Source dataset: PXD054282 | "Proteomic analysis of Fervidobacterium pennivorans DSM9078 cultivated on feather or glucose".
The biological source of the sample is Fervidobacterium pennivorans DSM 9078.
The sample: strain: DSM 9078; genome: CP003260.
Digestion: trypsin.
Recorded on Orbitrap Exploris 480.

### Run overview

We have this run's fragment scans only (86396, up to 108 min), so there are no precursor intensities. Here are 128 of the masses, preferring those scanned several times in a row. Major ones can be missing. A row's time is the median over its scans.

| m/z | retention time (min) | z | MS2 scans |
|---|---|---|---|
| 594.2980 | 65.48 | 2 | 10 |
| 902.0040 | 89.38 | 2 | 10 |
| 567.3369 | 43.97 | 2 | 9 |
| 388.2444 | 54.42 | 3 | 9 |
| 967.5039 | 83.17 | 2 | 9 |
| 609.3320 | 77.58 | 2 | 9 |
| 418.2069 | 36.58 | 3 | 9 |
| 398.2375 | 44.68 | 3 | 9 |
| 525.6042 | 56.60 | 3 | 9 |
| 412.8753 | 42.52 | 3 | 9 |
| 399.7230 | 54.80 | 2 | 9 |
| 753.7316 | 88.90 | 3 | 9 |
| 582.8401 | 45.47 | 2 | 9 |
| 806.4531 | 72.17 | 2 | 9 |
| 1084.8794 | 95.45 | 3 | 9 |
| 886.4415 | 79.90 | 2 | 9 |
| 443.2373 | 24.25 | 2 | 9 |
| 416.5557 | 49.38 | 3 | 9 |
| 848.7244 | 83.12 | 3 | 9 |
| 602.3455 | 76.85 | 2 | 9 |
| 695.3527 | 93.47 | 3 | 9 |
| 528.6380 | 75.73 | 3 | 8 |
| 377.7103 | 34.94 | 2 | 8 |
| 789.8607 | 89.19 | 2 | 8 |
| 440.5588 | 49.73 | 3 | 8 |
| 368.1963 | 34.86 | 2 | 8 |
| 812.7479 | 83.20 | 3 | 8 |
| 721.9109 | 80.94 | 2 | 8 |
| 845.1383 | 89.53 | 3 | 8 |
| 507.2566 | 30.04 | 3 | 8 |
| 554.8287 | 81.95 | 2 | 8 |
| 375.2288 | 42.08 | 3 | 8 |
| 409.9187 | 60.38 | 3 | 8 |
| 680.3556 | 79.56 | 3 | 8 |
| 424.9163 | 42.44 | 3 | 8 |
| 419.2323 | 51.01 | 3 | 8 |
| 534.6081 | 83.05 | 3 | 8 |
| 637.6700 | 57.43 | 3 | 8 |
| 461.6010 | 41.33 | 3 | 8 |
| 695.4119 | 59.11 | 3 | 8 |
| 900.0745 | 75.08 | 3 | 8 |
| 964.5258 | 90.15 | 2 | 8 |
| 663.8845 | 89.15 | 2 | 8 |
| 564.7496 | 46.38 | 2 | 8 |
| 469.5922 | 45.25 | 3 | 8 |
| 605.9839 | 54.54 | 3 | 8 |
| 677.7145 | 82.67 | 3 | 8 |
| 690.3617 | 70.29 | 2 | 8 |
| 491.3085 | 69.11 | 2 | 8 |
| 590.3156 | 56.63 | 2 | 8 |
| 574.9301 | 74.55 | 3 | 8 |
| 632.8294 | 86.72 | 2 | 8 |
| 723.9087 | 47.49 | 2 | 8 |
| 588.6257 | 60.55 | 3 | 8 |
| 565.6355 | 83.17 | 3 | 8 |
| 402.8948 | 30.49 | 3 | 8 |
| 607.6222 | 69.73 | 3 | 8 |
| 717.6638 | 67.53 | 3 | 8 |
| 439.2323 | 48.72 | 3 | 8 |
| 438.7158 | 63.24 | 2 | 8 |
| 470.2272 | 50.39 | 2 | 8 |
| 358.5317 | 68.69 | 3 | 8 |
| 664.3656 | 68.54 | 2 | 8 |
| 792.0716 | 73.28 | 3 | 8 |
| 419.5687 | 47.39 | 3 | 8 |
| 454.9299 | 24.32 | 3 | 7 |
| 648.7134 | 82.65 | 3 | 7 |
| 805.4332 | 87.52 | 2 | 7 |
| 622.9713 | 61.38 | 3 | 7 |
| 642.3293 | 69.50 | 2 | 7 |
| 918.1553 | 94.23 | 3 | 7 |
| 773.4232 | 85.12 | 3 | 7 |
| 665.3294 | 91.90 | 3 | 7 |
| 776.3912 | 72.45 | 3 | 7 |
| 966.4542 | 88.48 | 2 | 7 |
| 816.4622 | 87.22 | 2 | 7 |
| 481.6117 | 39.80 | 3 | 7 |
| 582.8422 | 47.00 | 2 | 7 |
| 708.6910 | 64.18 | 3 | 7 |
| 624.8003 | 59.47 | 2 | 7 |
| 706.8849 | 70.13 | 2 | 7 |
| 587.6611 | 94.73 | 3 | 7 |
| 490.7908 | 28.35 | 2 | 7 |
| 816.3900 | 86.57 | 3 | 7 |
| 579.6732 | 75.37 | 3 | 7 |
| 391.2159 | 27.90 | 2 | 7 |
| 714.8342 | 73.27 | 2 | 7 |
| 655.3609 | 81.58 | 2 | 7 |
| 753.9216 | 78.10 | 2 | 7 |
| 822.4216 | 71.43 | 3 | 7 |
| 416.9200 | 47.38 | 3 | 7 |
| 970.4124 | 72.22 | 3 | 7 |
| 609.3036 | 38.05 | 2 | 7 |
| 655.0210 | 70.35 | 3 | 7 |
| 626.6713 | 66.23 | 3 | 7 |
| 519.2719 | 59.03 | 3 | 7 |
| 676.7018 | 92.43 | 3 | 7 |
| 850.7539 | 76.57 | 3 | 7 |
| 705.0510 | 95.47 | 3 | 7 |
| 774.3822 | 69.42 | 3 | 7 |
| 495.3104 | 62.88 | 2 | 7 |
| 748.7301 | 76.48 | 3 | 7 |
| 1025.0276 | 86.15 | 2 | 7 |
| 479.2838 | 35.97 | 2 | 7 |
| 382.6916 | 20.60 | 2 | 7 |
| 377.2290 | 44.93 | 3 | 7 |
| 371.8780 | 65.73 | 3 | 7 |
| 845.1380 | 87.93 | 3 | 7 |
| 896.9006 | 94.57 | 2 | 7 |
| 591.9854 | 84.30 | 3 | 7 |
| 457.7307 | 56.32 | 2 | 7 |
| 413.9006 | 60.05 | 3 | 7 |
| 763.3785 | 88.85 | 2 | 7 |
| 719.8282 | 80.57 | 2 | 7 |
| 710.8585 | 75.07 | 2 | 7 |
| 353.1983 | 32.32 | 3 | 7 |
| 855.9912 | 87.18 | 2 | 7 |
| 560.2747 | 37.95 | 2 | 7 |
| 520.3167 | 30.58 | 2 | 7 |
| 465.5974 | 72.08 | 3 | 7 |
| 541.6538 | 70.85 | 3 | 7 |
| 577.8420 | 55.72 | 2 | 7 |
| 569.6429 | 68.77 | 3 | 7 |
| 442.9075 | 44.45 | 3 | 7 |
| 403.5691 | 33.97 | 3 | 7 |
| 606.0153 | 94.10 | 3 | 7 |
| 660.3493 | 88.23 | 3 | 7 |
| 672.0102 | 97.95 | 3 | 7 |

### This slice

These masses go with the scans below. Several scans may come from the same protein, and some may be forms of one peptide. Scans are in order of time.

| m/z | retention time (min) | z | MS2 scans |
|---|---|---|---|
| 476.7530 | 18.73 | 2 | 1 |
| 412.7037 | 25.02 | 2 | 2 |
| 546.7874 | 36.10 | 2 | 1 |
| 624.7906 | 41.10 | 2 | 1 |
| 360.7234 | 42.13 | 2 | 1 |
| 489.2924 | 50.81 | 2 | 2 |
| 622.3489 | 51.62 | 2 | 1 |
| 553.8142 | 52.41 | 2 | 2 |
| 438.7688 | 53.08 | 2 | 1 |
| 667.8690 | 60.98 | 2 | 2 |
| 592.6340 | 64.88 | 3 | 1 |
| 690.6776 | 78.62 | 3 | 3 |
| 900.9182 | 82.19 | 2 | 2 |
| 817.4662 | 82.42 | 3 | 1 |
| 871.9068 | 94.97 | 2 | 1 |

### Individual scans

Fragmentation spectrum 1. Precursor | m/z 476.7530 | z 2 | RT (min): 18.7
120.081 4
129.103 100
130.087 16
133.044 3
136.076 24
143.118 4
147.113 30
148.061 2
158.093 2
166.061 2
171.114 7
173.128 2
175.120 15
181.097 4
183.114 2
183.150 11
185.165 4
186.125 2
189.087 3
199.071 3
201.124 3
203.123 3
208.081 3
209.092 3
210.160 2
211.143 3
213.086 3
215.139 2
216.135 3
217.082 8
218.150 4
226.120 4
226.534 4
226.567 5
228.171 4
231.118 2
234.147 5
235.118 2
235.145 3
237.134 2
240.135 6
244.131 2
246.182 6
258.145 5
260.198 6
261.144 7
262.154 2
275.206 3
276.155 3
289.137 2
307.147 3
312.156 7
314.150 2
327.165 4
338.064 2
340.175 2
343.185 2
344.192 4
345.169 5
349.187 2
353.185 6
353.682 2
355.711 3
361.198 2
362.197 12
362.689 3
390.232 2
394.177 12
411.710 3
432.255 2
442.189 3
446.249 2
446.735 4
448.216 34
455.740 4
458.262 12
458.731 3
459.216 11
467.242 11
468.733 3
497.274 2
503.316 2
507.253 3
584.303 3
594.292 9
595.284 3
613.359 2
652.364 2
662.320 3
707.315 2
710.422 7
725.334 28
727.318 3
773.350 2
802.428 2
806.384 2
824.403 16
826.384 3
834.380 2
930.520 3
Labelled peaks: 129.103 (y(1)-H2O); 130.087 (y(1)-NH3); 133.044 (C(cam) immonium); 147.113 (y(1)); 210.160 (b(2)-H2O); 211.143 (b(2)-NH3); 216.135 (y(2)-H2O); 228.171 (b(2)); 234.147 (y(2)); 289.137 (y(5)-NH3++); 394.177 (y(3)); 446.249 (b(4)); 507.253 (y(4)); 594.292 (y(5)); 707.315 (y(6)-H2O); 725.334 (y(6)); 806.384 (b(7)); 824.403 (y(7))
Putative peptide: KVMSLC[Carbamidomethyl]SK (99%)
Source protein: Succinyl-CoA synthetase, beta subunit (Ferpe_0305, H9UAA3)

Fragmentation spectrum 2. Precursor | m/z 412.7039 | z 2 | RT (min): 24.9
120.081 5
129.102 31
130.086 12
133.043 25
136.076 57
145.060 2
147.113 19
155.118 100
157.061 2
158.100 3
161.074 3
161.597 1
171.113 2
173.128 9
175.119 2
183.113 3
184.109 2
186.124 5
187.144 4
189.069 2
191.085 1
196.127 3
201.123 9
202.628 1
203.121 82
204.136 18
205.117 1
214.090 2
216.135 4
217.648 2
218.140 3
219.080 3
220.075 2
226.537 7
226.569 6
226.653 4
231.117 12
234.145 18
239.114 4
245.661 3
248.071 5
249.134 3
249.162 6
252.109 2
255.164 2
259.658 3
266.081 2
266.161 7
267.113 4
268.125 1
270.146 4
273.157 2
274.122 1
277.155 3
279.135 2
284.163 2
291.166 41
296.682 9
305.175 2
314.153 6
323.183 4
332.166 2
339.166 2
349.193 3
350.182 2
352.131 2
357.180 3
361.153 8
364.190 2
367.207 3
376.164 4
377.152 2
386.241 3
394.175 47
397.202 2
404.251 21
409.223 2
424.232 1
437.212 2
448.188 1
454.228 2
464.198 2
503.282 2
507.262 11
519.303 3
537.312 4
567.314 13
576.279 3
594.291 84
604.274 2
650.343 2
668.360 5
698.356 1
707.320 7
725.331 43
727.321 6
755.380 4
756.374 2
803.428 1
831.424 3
Compared with scan 1, the neutral mass is about 128.10 Da lighter. The peaks in common include that scan's y(1), y(2), y(3), y(4), y(5) and y(6).
Labelled peaks: 129.102 (y(1)-H2O); 130.086 (y(1)-NH3); 133.043 (C(cam) immonium); 147.113 (y(1)); 203.121 (a(2)); 216.135 (y(2)-H2O); 231.117 (b(2)); 234.145 (y(2)); 314.153 (int. MSL-H2O); 332.166 (int. MSL); 361.153 (int. SLC[Carbamidomethyl]); 376.164 (y(3)-H2O); 377.152 (y(3)-NH3); 394.175 (y(3)); 448.188 (int. SLC[Carbamidomethyl]S); 507.262 (y(4)); 576.279 (y(5)-H2O); 594.291 (y(5)); 707.320 (y(6)-H2O); 725.331 (y(6))
Putative peptide: VMSLC[Carbamidomethyl]SK (99%)
Source protein: Succinyl-CoA synthetase, beta subunit (Ferpe_0305, H9UAA3)
Further peaks fit a co-eluting peptide: KHTIGMYLSGK [z=3] - 204.136 (y(2)); 266.161 (b(2)); 291.166 (y(3)); 367.207 (b(3)); 404.251 (y(4)); 537.312 (b(5)); 567.314 (y(5)); 698.356 (y(6)); 755.380 (y(7)); 831.424 (b(7))

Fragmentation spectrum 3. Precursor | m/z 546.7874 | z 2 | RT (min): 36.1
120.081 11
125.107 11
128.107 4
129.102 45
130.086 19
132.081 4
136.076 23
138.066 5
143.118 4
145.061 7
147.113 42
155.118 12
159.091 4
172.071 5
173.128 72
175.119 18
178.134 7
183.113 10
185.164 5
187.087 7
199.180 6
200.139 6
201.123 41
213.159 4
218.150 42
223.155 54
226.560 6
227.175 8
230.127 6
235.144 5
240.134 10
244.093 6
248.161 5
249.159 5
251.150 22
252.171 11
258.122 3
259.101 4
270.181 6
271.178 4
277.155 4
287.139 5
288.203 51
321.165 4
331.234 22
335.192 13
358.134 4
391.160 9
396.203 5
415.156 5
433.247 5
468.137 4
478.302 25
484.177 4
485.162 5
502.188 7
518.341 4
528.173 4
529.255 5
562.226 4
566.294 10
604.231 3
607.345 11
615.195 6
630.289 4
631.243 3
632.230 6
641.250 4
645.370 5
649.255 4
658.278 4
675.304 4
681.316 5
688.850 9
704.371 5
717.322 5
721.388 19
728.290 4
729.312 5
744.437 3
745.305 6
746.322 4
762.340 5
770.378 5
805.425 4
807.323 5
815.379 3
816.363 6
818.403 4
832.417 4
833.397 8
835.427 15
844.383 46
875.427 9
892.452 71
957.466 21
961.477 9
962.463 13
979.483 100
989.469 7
Labelled peaks: 120.081 (F immonium); 129.102 (y(1)-H2O); 130.086 (y(1)-NH3); 145.061 (int. SG); 147.113 (y(1)); 172.071 (int. GN); 173.128 (a(2)); 183.113 (b(2)-H2O); 200.139 (y(2)-H2O); 201.123 (b(2)); 218.150 (y(2)); 240.134 (b(3)-H2O); 244.093 (int. NE); 331.234 (y(3)); 358.134 (int. NNE); 391.160 (int. NEF); 415.156 (int. GNNE); 478.302 (y(4)); 607.345 (y(5)); 721.388 (y(6)); 762.340 (b(7)); 818.403 (y(7)-NH3); 835.427 (y(7)); 875.427 (b(8)); 892.452 (y(8)); 961.477 (y(9)-H2O); 962.463 (y(9)-NH3); 979.483 (y(9))
Putative peptide: LSGNNEFLAK (99%)
Source protein: Succinyl-CoA synthetase, beta subunit (Ferpe_0305, H9UAA3)

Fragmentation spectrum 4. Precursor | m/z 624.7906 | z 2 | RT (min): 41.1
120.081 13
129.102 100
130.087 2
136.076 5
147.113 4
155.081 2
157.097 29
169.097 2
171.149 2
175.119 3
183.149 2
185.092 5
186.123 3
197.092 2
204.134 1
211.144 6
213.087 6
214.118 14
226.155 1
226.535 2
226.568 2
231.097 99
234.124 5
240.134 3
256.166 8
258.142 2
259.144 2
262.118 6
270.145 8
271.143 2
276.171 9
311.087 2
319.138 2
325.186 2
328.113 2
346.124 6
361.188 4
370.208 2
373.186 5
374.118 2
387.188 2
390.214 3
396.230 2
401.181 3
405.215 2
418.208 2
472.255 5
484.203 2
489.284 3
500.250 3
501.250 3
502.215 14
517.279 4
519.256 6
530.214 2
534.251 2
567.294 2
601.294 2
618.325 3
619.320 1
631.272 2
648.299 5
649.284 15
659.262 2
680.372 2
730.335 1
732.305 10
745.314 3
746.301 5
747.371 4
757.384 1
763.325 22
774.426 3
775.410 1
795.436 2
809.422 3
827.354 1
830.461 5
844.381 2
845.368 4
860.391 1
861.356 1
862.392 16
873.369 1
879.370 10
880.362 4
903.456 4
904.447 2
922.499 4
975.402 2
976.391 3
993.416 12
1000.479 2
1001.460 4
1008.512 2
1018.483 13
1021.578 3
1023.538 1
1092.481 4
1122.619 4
Labelled peaks: 120.081 (F immonium); 129.102 (a(2)); 157.097 (b(2)); 186.123 (int. VN-CO); 213.087 (y(2)-H2O); 214.118 (int. VN); 231.097 (y(2)); 234.124 (int. NF-CO); 256.166 (b(3)); 262.118 (int. NF); 276.171 (int. FK); 328.113 (y(3)-H2O); 346.124 (y(3)); 361.188 (int. VNF); 370.208 (b(4)); 374.118 (int. EED); 387.188 (int. KEE); 390.214 (int. NFK); 405.215 (int. FKE); 489.284 (a(5)); 500.250 (b(5)-NH3); 502.215 (int. KEED); 517.279 (b(5)); 519.256 (int. NFKE); 732.305 (y(6)); 757.384 (b(7)-NH3); 861.356 (y(7)-H2O); 879.370 (y(7)); 903.456 (b(8)); 975.402 (y(8)-H2O); 976.391 (y(8)-NH3); 993.416 (y(8)); 1000.479 (b(9)-H2O); 1001.460 (b(9)-NH3); 1018.483 (b(9)); 1092.481 (y(9))
Putative peptide: GVVNFKEEDPD (99%)
Source protein: Succinyl-CoA synthetase, beta subunit (Ferpe_0305, H9UAA3)

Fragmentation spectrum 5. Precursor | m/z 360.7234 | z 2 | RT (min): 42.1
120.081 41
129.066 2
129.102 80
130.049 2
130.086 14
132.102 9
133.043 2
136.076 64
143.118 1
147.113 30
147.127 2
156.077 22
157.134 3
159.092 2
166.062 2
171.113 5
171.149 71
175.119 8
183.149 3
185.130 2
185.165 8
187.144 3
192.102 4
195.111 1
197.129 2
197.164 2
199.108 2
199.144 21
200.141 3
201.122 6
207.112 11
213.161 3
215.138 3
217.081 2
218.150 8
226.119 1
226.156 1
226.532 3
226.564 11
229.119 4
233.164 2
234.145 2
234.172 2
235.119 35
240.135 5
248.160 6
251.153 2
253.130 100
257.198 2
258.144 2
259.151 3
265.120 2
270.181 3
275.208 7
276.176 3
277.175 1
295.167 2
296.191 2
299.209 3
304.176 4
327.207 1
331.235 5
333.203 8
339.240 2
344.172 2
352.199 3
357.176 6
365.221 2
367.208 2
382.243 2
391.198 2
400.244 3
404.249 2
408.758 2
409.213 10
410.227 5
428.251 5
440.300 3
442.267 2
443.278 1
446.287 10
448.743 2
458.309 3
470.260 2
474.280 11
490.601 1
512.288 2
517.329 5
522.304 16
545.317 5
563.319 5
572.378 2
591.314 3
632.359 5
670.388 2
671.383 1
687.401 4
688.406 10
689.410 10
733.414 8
Labelled peaks: 156.077 (y(1)); 171.149 (a(2)); 199.144 (b(2)); 235.119 (y(2)-H2O); 253.130 (y(2)); 270.181 (int. VIG); 352.199 (y(3)); 522.304 (y(5))
Putative peptide: VVIGVPH (95%)
Source protein: Cell shape-determining protein MreB (mreB, H9U9P1)

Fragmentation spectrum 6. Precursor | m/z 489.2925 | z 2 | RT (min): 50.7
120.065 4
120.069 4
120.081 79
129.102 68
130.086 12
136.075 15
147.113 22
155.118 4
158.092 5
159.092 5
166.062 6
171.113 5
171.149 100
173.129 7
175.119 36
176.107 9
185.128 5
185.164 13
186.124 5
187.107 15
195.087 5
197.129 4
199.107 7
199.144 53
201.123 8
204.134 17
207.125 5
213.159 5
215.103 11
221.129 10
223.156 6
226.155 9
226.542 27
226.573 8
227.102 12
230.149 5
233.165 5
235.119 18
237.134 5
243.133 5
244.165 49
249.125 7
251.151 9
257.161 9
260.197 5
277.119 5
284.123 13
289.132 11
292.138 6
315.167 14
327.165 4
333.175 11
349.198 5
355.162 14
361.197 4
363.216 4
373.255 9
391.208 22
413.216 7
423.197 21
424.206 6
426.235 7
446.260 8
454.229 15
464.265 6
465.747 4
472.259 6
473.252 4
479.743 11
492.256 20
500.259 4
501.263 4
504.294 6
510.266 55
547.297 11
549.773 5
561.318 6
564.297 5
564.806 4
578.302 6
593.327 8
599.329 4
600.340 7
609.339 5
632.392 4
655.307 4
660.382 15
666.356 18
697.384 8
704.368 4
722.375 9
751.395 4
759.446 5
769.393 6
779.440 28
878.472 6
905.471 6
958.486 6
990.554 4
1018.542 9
Compared with scan 5, the neutral mass is about 257.14 Da heavier. The peaks in common include scan 5's b(2). Moved by the same mass: scan 5's y(1) to 413.216 (y(4) here), y(2) to 510.266 (y(5) here), y(3) to 609.339 (y(6) here), y(5) to 779.440 (y(8) here).
Labelled peaks: 120.065 (y(1)); 171.149 (a(2)); 199.144 (b(2)); 201.123 (y(2)-H2O); 292.138 (int. PHG); 391.208 (int. GVPH); 413.216 (y(4)); 492.256 (y(5)-H2O); 510.266 (y(5)); 609.339 (y(6)); 666.356 (y(7)); 759.446 (b(8)); 779.440 (y(8))
Putative peptide: VVIGVPHGVT (99%)
Source protein: Cell shape-determining protein MreB (mreB, H9U9P1)

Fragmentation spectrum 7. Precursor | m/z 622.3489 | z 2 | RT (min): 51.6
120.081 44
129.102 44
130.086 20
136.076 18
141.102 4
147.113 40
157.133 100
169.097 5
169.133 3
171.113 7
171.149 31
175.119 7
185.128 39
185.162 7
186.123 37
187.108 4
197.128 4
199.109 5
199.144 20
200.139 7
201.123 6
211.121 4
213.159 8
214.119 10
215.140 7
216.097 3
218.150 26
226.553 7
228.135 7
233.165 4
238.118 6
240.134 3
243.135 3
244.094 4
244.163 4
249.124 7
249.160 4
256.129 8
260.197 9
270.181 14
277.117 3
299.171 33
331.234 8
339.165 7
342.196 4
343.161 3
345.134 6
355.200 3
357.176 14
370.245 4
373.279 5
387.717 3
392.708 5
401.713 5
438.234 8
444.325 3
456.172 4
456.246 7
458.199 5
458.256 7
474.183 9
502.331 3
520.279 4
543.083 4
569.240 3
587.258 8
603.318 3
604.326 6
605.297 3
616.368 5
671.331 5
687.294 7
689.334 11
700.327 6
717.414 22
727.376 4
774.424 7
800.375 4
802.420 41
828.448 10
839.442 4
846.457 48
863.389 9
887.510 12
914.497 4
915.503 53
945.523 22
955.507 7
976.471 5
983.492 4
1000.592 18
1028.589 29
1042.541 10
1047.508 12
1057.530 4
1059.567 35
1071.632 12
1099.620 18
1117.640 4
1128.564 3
Labelled peaks: 129.102 (y(1)-H2O); 130.086 (y(1)-NH3); 147.113 (y(1)); 157.133 (a(2)); 185.128 (b(2)); 260.197 (y(2)); 299.171 (b(3)); 339.165 (int. NEI-H2O); 343.161 (int. NVE); 357.176 (int. NEI); 373.279 (y(3)); 456.246 (int. INVE); 474.183 (int. ETNE); 616.368 (y(5)); 717.414 (y(6)); 828.448 (y(7)-H2O); 846.457 (y(7)); 945.523 (y(8)); 1042.541 (y(9)-NH3); 1059.567 (y(9))
Putative peptide: AINVETNEIIK (99%)
Source protein: Cell shape-determining protein MreB (mreB, H9U9P1)

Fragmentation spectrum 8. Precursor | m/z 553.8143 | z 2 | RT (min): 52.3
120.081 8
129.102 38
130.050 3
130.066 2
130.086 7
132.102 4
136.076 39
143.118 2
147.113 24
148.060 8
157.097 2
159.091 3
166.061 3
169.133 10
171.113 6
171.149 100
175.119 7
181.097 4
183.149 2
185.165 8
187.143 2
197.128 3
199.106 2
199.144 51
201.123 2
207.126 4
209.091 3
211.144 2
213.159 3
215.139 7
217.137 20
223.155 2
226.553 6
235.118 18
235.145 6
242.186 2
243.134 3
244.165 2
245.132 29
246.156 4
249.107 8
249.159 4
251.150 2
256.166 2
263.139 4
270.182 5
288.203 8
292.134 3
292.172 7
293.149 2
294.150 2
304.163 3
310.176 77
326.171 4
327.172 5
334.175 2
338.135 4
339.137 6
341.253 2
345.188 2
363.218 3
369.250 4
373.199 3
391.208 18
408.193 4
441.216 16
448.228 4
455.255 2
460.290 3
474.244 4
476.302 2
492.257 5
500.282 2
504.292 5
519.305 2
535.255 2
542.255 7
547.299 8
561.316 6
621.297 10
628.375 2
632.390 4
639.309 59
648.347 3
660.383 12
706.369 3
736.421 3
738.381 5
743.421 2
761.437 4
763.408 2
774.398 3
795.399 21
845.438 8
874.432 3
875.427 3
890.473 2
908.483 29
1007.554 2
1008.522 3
Compared with scan 6, the neutral mass is about 129.04 Da heavier. Recurring here: scan 6's b(2). Moved by the same mass: scan 6's y(1) to 249.107 (y(2) here), y(4) to 542.255 (y(5) here), y(5) to 639.309 (y(6) here), y(6) to 738.381 (y(7) here), y(7) to 795.399 (y(8) here).
Labelled peaks: 130.050 (y(1)-H2O); 148.060 (y(1)); 171.149 (a(2)); 199.144 (b(2)); 249.107 (y(2)); 270.182 (int. VIG); 341.253 (a(4)); 369.250 (b(4)); 391.208 (int. GVPH); 492.257 (int. PHGVT); 542.255 (y(5)); 621.297 (y(6)-H2O); 639.309 (y(6)); 738.381 (y(7)); 795.399 (y(8)); 890.473 (y(9)-H2O); 908.483 (y(9)); 1007.554 (y(10))
Putative peptide: VVIGVPHGVTE (99%)
Source protein: Cell shape-determining protein MreB (mreB, H9U9P1)

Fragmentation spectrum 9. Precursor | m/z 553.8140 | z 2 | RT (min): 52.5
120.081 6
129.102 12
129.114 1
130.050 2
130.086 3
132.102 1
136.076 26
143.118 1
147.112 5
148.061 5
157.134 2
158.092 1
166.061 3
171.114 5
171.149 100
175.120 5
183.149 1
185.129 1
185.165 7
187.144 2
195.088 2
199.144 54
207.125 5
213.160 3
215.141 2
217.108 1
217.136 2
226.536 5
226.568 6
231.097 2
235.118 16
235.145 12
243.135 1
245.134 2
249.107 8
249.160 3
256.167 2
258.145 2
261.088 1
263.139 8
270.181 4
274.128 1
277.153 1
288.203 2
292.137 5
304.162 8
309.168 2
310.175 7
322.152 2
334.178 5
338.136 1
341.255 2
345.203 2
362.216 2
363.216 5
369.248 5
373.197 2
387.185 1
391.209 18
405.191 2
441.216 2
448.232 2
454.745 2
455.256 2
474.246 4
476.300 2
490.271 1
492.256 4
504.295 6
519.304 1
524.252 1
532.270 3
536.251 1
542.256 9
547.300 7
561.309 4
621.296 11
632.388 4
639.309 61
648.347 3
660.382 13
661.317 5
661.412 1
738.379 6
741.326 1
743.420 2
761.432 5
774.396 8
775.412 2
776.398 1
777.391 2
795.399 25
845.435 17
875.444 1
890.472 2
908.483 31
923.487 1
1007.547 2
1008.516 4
Same precursor as scan 8 and at about the same time. Shared peaks include that scan's y(1), y(2), y(5), y(6), y(7), y(8), y(9) and y(10).
Labelled peaks: 130.050 (y(1)-H2O); 143.118 (int. IG-CO); 148.061 (y(1)); 171.114 (int. IG); 171.149 (a(2)); 185.165 (int. VI-CO); 195.088 (int. HG); 199.144 (b(2)); 207.125 (int. PH-CO); 213.160 (int. VI); 231.097 (y(2)-H2O); 235.118 (int. PH); 249.107 (y(2)); 258.145 (int. GVT); 270.181 (int. VIG); 292.137 (int. PHG); 341.255 (a(4)); 369.248 (b(4)); 387.185 (y(4)-H2O); 391.209 (int. GVPH); 454.745 (y(9)++); 492.256 (int. PHGVT); 542.256 (y(5)); 621.296 (y(6)-H2O); 639.309 (y(6)); 738.379 (y(7)); 777.391 (y(8)-H2O); 795.399 (y(8)); 890.472 (y(9)-H2O); 908.483 (y(9)); 1007.547 (y(10))
Putative peptide: VVIGVPHGVTE (99%)
Source protein: Cell shape-determining protein MreB (mreB, H9U9P1)

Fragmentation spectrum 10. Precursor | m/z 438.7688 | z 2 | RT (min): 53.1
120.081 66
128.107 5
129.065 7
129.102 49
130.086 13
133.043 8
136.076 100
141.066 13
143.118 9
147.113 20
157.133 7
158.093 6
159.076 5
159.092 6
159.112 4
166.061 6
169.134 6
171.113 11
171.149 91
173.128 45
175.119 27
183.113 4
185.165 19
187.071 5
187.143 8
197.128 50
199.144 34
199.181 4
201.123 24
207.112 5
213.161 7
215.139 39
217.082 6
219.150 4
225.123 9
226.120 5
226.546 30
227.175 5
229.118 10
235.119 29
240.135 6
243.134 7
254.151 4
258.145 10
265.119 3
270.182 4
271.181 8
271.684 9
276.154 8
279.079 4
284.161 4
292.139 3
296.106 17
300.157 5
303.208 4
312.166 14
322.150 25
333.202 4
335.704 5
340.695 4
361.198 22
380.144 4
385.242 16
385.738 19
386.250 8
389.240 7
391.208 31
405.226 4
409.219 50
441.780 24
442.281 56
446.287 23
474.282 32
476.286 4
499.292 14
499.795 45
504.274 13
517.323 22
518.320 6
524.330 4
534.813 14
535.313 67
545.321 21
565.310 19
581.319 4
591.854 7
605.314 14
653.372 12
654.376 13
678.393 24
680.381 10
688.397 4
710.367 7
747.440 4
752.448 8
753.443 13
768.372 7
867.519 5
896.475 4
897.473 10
Relative to scan 6, this peptide measures about 101.05 Da lighter. The peaks in common include that scan's b(2). Shifted by that mass: that scan's y(4) to 312.166 (y(3) here), y(5) to 409.219 (y(4) here), y(7) to 565.310 (y(6) here), y(8) to 678.393 (y(7) here).
Labelled peaks: 171.149 (a(2)); 199.144 (b(2)); 312.166 (y(3)); 391.208 (y(4)-H2O); 409.219 (y(4)); 565.310 (y(6)); 678.393 (y(7))
Putative peptide: VVIGVPHGV (80%)
Source protein: Cell shape-determining protein MreB (mreB, H9U9P1), if the peptide is right

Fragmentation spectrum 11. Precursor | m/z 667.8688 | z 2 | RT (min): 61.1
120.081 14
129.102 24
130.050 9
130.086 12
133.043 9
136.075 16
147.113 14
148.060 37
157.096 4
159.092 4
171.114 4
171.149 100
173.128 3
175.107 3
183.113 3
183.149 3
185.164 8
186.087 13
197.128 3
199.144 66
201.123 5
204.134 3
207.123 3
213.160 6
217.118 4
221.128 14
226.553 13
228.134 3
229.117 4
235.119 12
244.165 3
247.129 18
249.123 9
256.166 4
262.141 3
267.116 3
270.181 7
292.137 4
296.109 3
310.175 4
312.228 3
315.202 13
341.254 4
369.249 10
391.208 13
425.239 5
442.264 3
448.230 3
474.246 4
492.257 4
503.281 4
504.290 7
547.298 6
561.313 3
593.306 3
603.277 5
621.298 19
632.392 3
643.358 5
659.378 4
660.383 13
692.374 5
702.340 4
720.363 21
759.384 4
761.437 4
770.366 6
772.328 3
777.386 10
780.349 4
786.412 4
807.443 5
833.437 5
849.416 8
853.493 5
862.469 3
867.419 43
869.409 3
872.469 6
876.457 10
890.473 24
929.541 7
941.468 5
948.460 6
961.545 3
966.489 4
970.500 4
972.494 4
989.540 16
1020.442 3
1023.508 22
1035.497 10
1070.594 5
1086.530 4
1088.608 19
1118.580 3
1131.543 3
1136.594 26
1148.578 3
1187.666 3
Compared with scan 8, the neutral mass is about 228.11 Da heavier. Shared peaks include that scan's b(2), b(4) and y(1). Moved by the same mass: that scan's y(5) to 770.366 (y(7) here), y(6) to 867.419 (y(8) here), y(7) to 966.489 (y(9) here), y(8) to 1023.508 (y(10) here), y(9) to 1136.594 (y(11) here).
Labelled peaks: 129.102 (int. GV-CO); 130.050 (y(1)-H2O); 148.060 (y(1)); 157.096 (int. GV); 171.114 (int. IG); 171.149 (a(2)); 173.128 (int. VT-CO); 183.113 (int. VT-H2O); 185.164 (int. VI-CO); 197.128 (int. VP); 199.144 (b(2)); 201.123 (int. VT); 207.123 (int. PH-CO); 213.160 (int. VI); 229.117 (y(2)-H2O); 235.119 (int. PH); 247.129 (y(2)); 270.181 (int. VIG); 312.228 (b(3)); 341.254 (a(4)); 369.249 (b(4)); 391.208 (int. GVPH); 492.257 (int. PHGVT); 621.298 (int. PHGVTE); 770.366 (y(7)); 849.416 (y(8)-H2O); 867.419 (y(8)); 966.489 (y(9)); 1023.508 (y(10)); 1070.594 (b(11)-H2O); 1088.608 (b(11)); 1118.580 (y(11)-H2O); 1136.594 (y(11)); 1187.666 (b(12))
Putative peptide: VVIGVPHGVTEVE (99%)
Source protein: Cell shape-determining protein MreB (mreB, H9U9P1)

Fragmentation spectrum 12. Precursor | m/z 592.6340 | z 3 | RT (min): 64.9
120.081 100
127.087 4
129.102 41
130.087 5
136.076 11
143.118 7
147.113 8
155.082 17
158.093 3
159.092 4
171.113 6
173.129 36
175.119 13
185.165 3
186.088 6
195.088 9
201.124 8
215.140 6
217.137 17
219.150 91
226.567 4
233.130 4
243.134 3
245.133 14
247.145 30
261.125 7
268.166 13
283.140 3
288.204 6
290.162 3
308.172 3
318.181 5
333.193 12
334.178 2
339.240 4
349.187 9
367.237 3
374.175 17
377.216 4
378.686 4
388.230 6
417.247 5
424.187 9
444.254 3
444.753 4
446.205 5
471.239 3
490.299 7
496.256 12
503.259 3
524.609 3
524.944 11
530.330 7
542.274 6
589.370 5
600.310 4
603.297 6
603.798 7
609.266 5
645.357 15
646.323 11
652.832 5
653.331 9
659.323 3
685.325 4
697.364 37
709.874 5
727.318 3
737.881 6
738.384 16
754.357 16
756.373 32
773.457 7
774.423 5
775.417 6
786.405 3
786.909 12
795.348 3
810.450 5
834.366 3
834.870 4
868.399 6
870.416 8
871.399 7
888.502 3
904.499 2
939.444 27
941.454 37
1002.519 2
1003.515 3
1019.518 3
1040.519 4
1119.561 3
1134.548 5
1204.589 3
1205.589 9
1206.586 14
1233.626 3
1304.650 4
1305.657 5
Labelled peaks: 136.076 (Y immonium); 158.093 (y(1)-NH3); 175.119 (y(1)); 195.088 (b(2)); 290.162 (b(3)-H2O); 308.172 (b(3)); 378.686 (b(7)++); 417.247 (y(3)); 471.239 (b(4)); 530.330 (y(4)); 542.274 (b(5)); 645.357 (y(5)); 652.832 (y(11)++); 653.331 (y(11)++ isotope); 756.373 (b(7)); 773.457 (y(6)); 871.399 (b(8)); 904.499 (y(7)); 1019.518 (y(8)); 1134.548 (y(9)); 1233.626 (y(10)); 1304.650 (y(11)); 1305.657 (y(11) isotope)
Putative peptide: HGIYAVDDMKDLIER picked at isotope +1 (90%)
Source protein: Succinyl-CoA synthetase, beta subunit (Ferpe_0305, H9UAA3)

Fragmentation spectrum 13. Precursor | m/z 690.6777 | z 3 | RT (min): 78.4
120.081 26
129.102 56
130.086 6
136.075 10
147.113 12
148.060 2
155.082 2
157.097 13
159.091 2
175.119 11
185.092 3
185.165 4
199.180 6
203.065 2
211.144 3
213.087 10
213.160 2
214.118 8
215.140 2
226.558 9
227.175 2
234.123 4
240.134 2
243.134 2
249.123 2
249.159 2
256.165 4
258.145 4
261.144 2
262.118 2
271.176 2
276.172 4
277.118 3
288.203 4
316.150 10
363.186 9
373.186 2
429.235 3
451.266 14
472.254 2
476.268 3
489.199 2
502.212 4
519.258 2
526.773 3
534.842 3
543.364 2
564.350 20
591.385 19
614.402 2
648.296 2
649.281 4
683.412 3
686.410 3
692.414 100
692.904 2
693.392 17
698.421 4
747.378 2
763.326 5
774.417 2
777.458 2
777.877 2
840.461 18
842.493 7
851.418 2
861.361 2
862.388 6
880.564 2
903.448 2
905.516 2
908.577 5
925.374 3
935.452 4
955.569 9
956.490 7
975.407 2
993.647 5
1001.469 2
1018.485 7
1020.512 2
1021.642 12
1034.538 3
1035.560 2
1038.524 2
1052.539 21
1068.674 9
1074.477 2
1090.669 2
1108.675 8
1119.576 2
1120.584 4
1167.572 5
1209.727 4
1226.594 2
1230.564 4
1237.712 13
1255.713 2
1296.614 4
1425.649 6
Against scan 4, the neutral mass is about 821.44 Da heavier. Recurring here: that scan's b(2), b(3), b(8) and b(9). Shifted by that mass: that scan's y(2) to 1052.539 (y(8) here), y(3) to 1167.572 (y(9) here).
Labelled peaks: 120.081 (F immonium); 129.102 (a(2)); 136.075 (Y immonium); 157.097 (b(2)); 175.119 (y(1)); 256.165 (b(3)); 271.176 (y(2)-NH3); 288.203 (y(2)); 451.266 (y(3)); 489.199 (int. PDFE); 502.212 (int. KEED); 519.258 (int. NFKE); 526.773 (y(8)++); 564.350 (y(4)); 693.392 (y(5)); 774.417 (b(7)); 840.461 (y(6)); 903.448 (b(8)); 1018.485 (b(9)); 1034.538 (y(8)-H2O); 1052.539 (y(8)); 1167.572 (y(9)); 1230.564 (b(11)); 1296.614 (y(10)); 1425.649 (y(11))
Putative peptide: GVVNFKEEDPDFEIYIR (99%)
Source protein: Succinyl-CoA synthetase, beta subunit (Ferpe_0305, H9UAA3)
Further peaks fit a co-eluting peptide: ADSHAQWEIQQYAIAIAR [z=3] - 543.364 (y(5)); 614.402 (y(6)); 777.458 (y(7)); 905.516 (y(8)); 925.374 (b(8))

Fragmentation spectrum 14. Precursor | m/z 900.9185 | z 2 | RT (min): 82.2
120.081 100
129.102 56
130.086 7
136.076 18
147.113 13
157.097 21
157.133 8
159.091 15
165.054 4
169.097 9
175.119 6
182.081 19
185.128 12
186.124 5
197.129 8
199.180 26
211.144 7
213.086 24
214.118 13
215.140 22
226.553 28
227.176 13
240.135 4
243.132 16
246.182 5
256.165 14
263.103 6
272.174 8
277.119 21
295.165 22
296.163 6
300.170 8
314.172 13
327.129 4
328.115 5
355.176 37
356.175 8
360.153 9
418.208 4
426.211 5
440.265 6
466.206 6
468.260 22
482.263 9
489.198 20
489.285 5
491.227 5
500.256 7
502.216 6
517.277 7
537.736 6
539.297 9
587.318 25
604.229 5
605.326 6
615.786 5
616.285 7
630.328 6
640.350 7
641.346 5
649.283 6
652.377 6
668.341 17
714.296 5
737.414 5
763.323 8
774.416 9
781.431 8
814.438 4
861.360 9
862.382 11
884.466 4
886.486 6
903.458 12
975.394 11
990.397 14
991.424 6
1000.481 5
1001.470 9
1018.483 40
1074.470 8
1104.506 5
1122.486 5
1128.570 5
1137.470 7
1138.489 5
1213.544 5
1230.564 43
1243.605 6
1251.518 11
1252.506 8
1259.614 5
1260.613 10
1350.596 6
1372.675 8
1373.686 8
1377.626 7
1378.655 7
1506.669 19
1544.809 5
Compared with scan 13, this peptide measures about 269.19 Da lighter. Shared peaks include that scan's b(2), b(3), b(7), b(8), b(9) and b(11). Shifted by that mass: scan 13's y(3) to 182.081 (y(1) here), y(4) to 295.165 (y(2) here).
Labelled peaks: 120.081 (F immonium); 129.102 (a(2)); 136.076 (Y immonium); 157.097 (b(2)); 182.081 (y(1)); 256.165 (b(3)); 295.165 (y(2)); 328.115 (int. DPD); 360.153 (int. PDF); 489.198 (int. PDFE); 489.285 (a(5)); 500.256 (b(5)-NH3); 502.216 (int. KEED); 517.277 (b(5)); 615.786 (b(11)++); 616.285 (b(11)++ isotope); 774.416 (b(7)); 903.458 (b(8)); 1000.481 (b(9)-H2O); 1018.483 (b(9)); 1213.544 (b(11)-NH3); 1230.564 (b(11)); 1377.626 (b(12)); 1506.669 (b(13))
Putative peptide: GVVNFKEEDPDFEIY (99%)
Source protein: Succinyl-CoA synthetase, beta subunit (Ferpe_0305, H9UAA3)

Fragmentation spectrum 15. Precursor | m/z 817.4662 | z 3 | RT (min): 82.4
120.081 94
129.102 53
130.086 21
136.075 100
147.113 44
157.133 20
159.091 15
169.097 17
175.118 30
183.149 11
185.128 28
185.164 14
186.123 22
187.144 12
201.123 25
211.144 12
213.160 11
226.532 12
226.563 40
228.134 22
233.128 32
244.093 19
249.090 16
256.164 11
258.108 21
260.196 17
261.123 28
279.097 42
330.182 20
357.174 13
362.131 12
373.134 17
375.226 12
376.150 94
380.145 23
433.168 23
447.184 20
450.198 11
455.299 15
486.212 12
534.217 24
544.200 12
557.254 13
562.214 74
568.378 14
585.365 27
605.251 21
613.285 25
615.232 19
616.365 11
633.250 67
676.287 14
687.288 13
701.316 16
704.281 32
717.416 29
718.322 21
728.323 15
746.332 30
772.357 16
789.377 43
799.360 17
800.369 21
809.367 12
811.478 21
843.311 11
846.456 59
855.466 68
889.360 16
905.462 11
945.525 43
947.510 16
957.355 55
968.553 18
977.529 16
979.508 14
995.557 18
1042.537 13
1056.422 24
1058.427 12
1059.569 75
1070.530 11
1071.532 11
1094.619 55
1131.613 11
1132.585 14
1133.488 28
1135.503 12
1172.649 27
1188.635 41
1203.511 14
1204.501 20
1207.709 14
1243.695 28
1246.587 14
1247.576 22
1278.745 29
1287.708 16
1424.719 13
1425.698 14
Against scan 7, this peptide measures about 1206.69 Da heavier. The peaks in common include that scan's y(1), y(2), y(5), y(6), y(7), y(8) and y(9).
Labelled peaks: 129.102 (y(1)-H2O); 130.086 (y(1)-NH3); 147.113 (y(1)); 169.097 (b(2)-NH3); 186.123 (b(2)); 187.144 (y(3)++); 260.196 (y(2)); 357.174 (int. INE); 455.299 (b(5)); 568.378 (b(6)); 616.365 (y(5)); 717.416 (y(6)); 811.478 (b(8)); 846.456 (y(7)); 945.525 (y(8)); 977.529 (b(10)-H2O); 995.557 (b(10)); 1042.537 (y(9)-NH3); 1059.569 (y(9)); 1094.619 (b(11)); 1172.649 (y(10)); 1207.709 (b(12)); 1243.695 (y(11)); 1278.745 (b(13))
Putative peptide: GKGIVINEPSVIAINVETNEIIK (99%)
Source protein: Cell shape-determining protein MreB (mreB, H9U9P1)
Further peaks fit a co-eluting peptide: FTVVGYIPNGALVER [z=2] - 175.118 (y(1)); 855.466 (y(8)); 968.553 (y(9)); 1131.613 (y(10)); 1188.635 (y(11)); 1287.708 (y(12))

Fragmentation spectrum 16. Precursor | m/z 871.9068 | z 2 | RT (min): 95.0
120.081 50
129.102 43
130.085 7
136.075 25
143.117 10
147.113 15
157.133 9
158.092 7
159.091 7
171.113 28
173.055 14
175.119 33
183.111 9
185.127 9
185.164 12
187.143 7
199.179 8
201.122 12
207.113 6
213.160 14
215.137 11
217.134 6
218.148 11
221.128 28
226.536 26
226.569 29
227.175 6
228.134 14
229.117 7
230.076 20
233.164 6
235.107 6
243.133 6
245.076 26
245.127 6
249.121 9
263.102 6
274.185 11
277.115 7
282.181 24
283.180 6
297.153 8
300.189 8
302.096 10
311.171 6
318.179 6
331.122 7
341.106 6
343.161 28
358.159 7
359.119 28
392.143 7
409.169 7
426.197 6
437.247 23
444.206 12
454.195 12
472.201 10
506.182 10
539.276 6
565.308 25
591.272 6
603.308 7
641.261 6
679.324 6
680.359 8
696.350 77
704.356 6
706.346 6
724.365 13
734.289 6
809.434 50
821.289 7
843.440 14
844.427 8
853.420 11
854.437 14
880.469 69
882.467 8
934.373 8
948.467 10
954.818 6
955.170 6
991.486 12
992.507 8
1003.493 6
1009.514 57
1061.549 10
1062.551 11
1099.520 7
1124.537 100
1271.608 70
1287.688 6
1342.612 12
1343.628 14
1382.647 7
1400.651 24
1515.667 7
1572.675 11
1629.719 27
Labelled peaks: 120.081 (F immonium); 136.075 (Y immonium); 143.117 (a(2)); 157.133 (int. AI-CO); 158.092 (y(1)-NH3); 171.113 (b(2)); 173.055 (int. GD); 175.119 (y(1)); 185.127 (int. AI); 228.134 (b(3)); 230.076 (int. GGD); 235.107 (int. FD-CO); 245.076 (int. DE); 249.121 (int. EF-CO); 263.102 (int. FD); 274.185 (y(2)); 277.115 (int. EF); 302.096 (int. GDE); 343.161 (b(4)); 359.119 (int. GGDE); 392.143 (int. DEF); 437.247 (y(3)); 444.206 (a(5)); 454.195 (b(5)-H2O); 472.201 (b(5)); 565.308 (y(4)); 679.324 (y(5)-NH3); 696.350 (y(5)); 734.289 (b(7)); 809.434 (y(6)); 880.469 (y(7)); 934.373 (b(9)); 1009.514 (y(8)); 1124.537 (y(9)); 1271.608 (y(10)); 1382.647 (y(11)-H2O); 1400.651 (y(11)); 1515.667 (y(12)); 1629.719 (y(14))
Putative peptide: IGGDEFDEAIMQYVR (99%)
Source protein: Cell shape-determining protein MreB (mreB, H9U9P1)

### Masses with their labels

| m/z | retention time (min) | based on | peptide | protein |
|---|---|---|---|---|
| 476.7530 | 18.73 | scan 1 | KVMSLC[Carbamidomethyl]SK | Succinyl-CoA synthetase, beta subunit (H9UAA3) |
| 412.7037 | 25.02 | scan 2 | VMSLC[Carbamidomethyl]SK | Succinyl-CoA synthetase, beta subunit (H9UAA3) |
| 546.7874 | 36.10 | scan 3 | LSGNNEFLAK | Succinyl-CoA synthetase, beta subunit (H9UAA3) |
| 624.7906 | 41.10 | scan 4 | GVVNFKEEDPD | Succinyl-CoA synthetase, beta subunit (H9UAA3) |
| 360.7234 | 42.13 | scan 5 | VVIGVPH | mreB |
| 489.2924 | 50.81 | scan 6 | VVIGVPHGVT | mreB |
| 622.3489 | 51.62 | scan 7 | AINVETNEIIK | mreB |
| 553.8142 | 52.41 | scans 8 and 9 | VVIGVPHGVTE | mreB |
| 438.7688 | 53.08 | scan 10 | VVIGVPHGV (uncertain) | mreB, if the peptide is right |
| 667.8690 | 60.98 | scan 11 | VVIGVPHGVTEVE | mreB |
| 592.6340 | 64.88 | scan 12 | HGIYAVDDMKDLIER picked at isotope +1 | Succinyl-CoA synthetase, beta subunit (H9UAA3) |
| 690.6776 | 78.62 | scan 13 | GVVNFKEEDPDFEIYIR | Succinyl-CoA synthetase, beta subunit (H9UAA3) |
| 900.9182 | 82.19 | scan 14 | GVVNFKEEDPDFEIY | Succinyl-CoA synthetase, beta subunit (H9UAA3) |
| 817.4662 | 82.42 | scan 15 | GKGIVINEPSVIAINVETNEIIK | mreB |
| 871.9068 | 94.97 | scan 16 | IGGDEFDEAIMQYVR | mreB |

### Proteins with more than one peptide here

- Scans 1, 2, 3, 4, 12, 13 and 14: 7 peptides of Succinyl-CoA synthetase, beta subunit (Ferpe_0305, H9UAA3). These scans cover residues 268-275, 293-319 and 325-339 of its 355 residues.
- Scans 5, 6, 7, 8, 9, 11, 15 and 16: 7 peptides of Cell shape-determining protein MreB (mreB, H9U9P1). These scans cover residues 22-44, 99-111 and 178-192 of its 337 residues. Scan 10 may belong here too.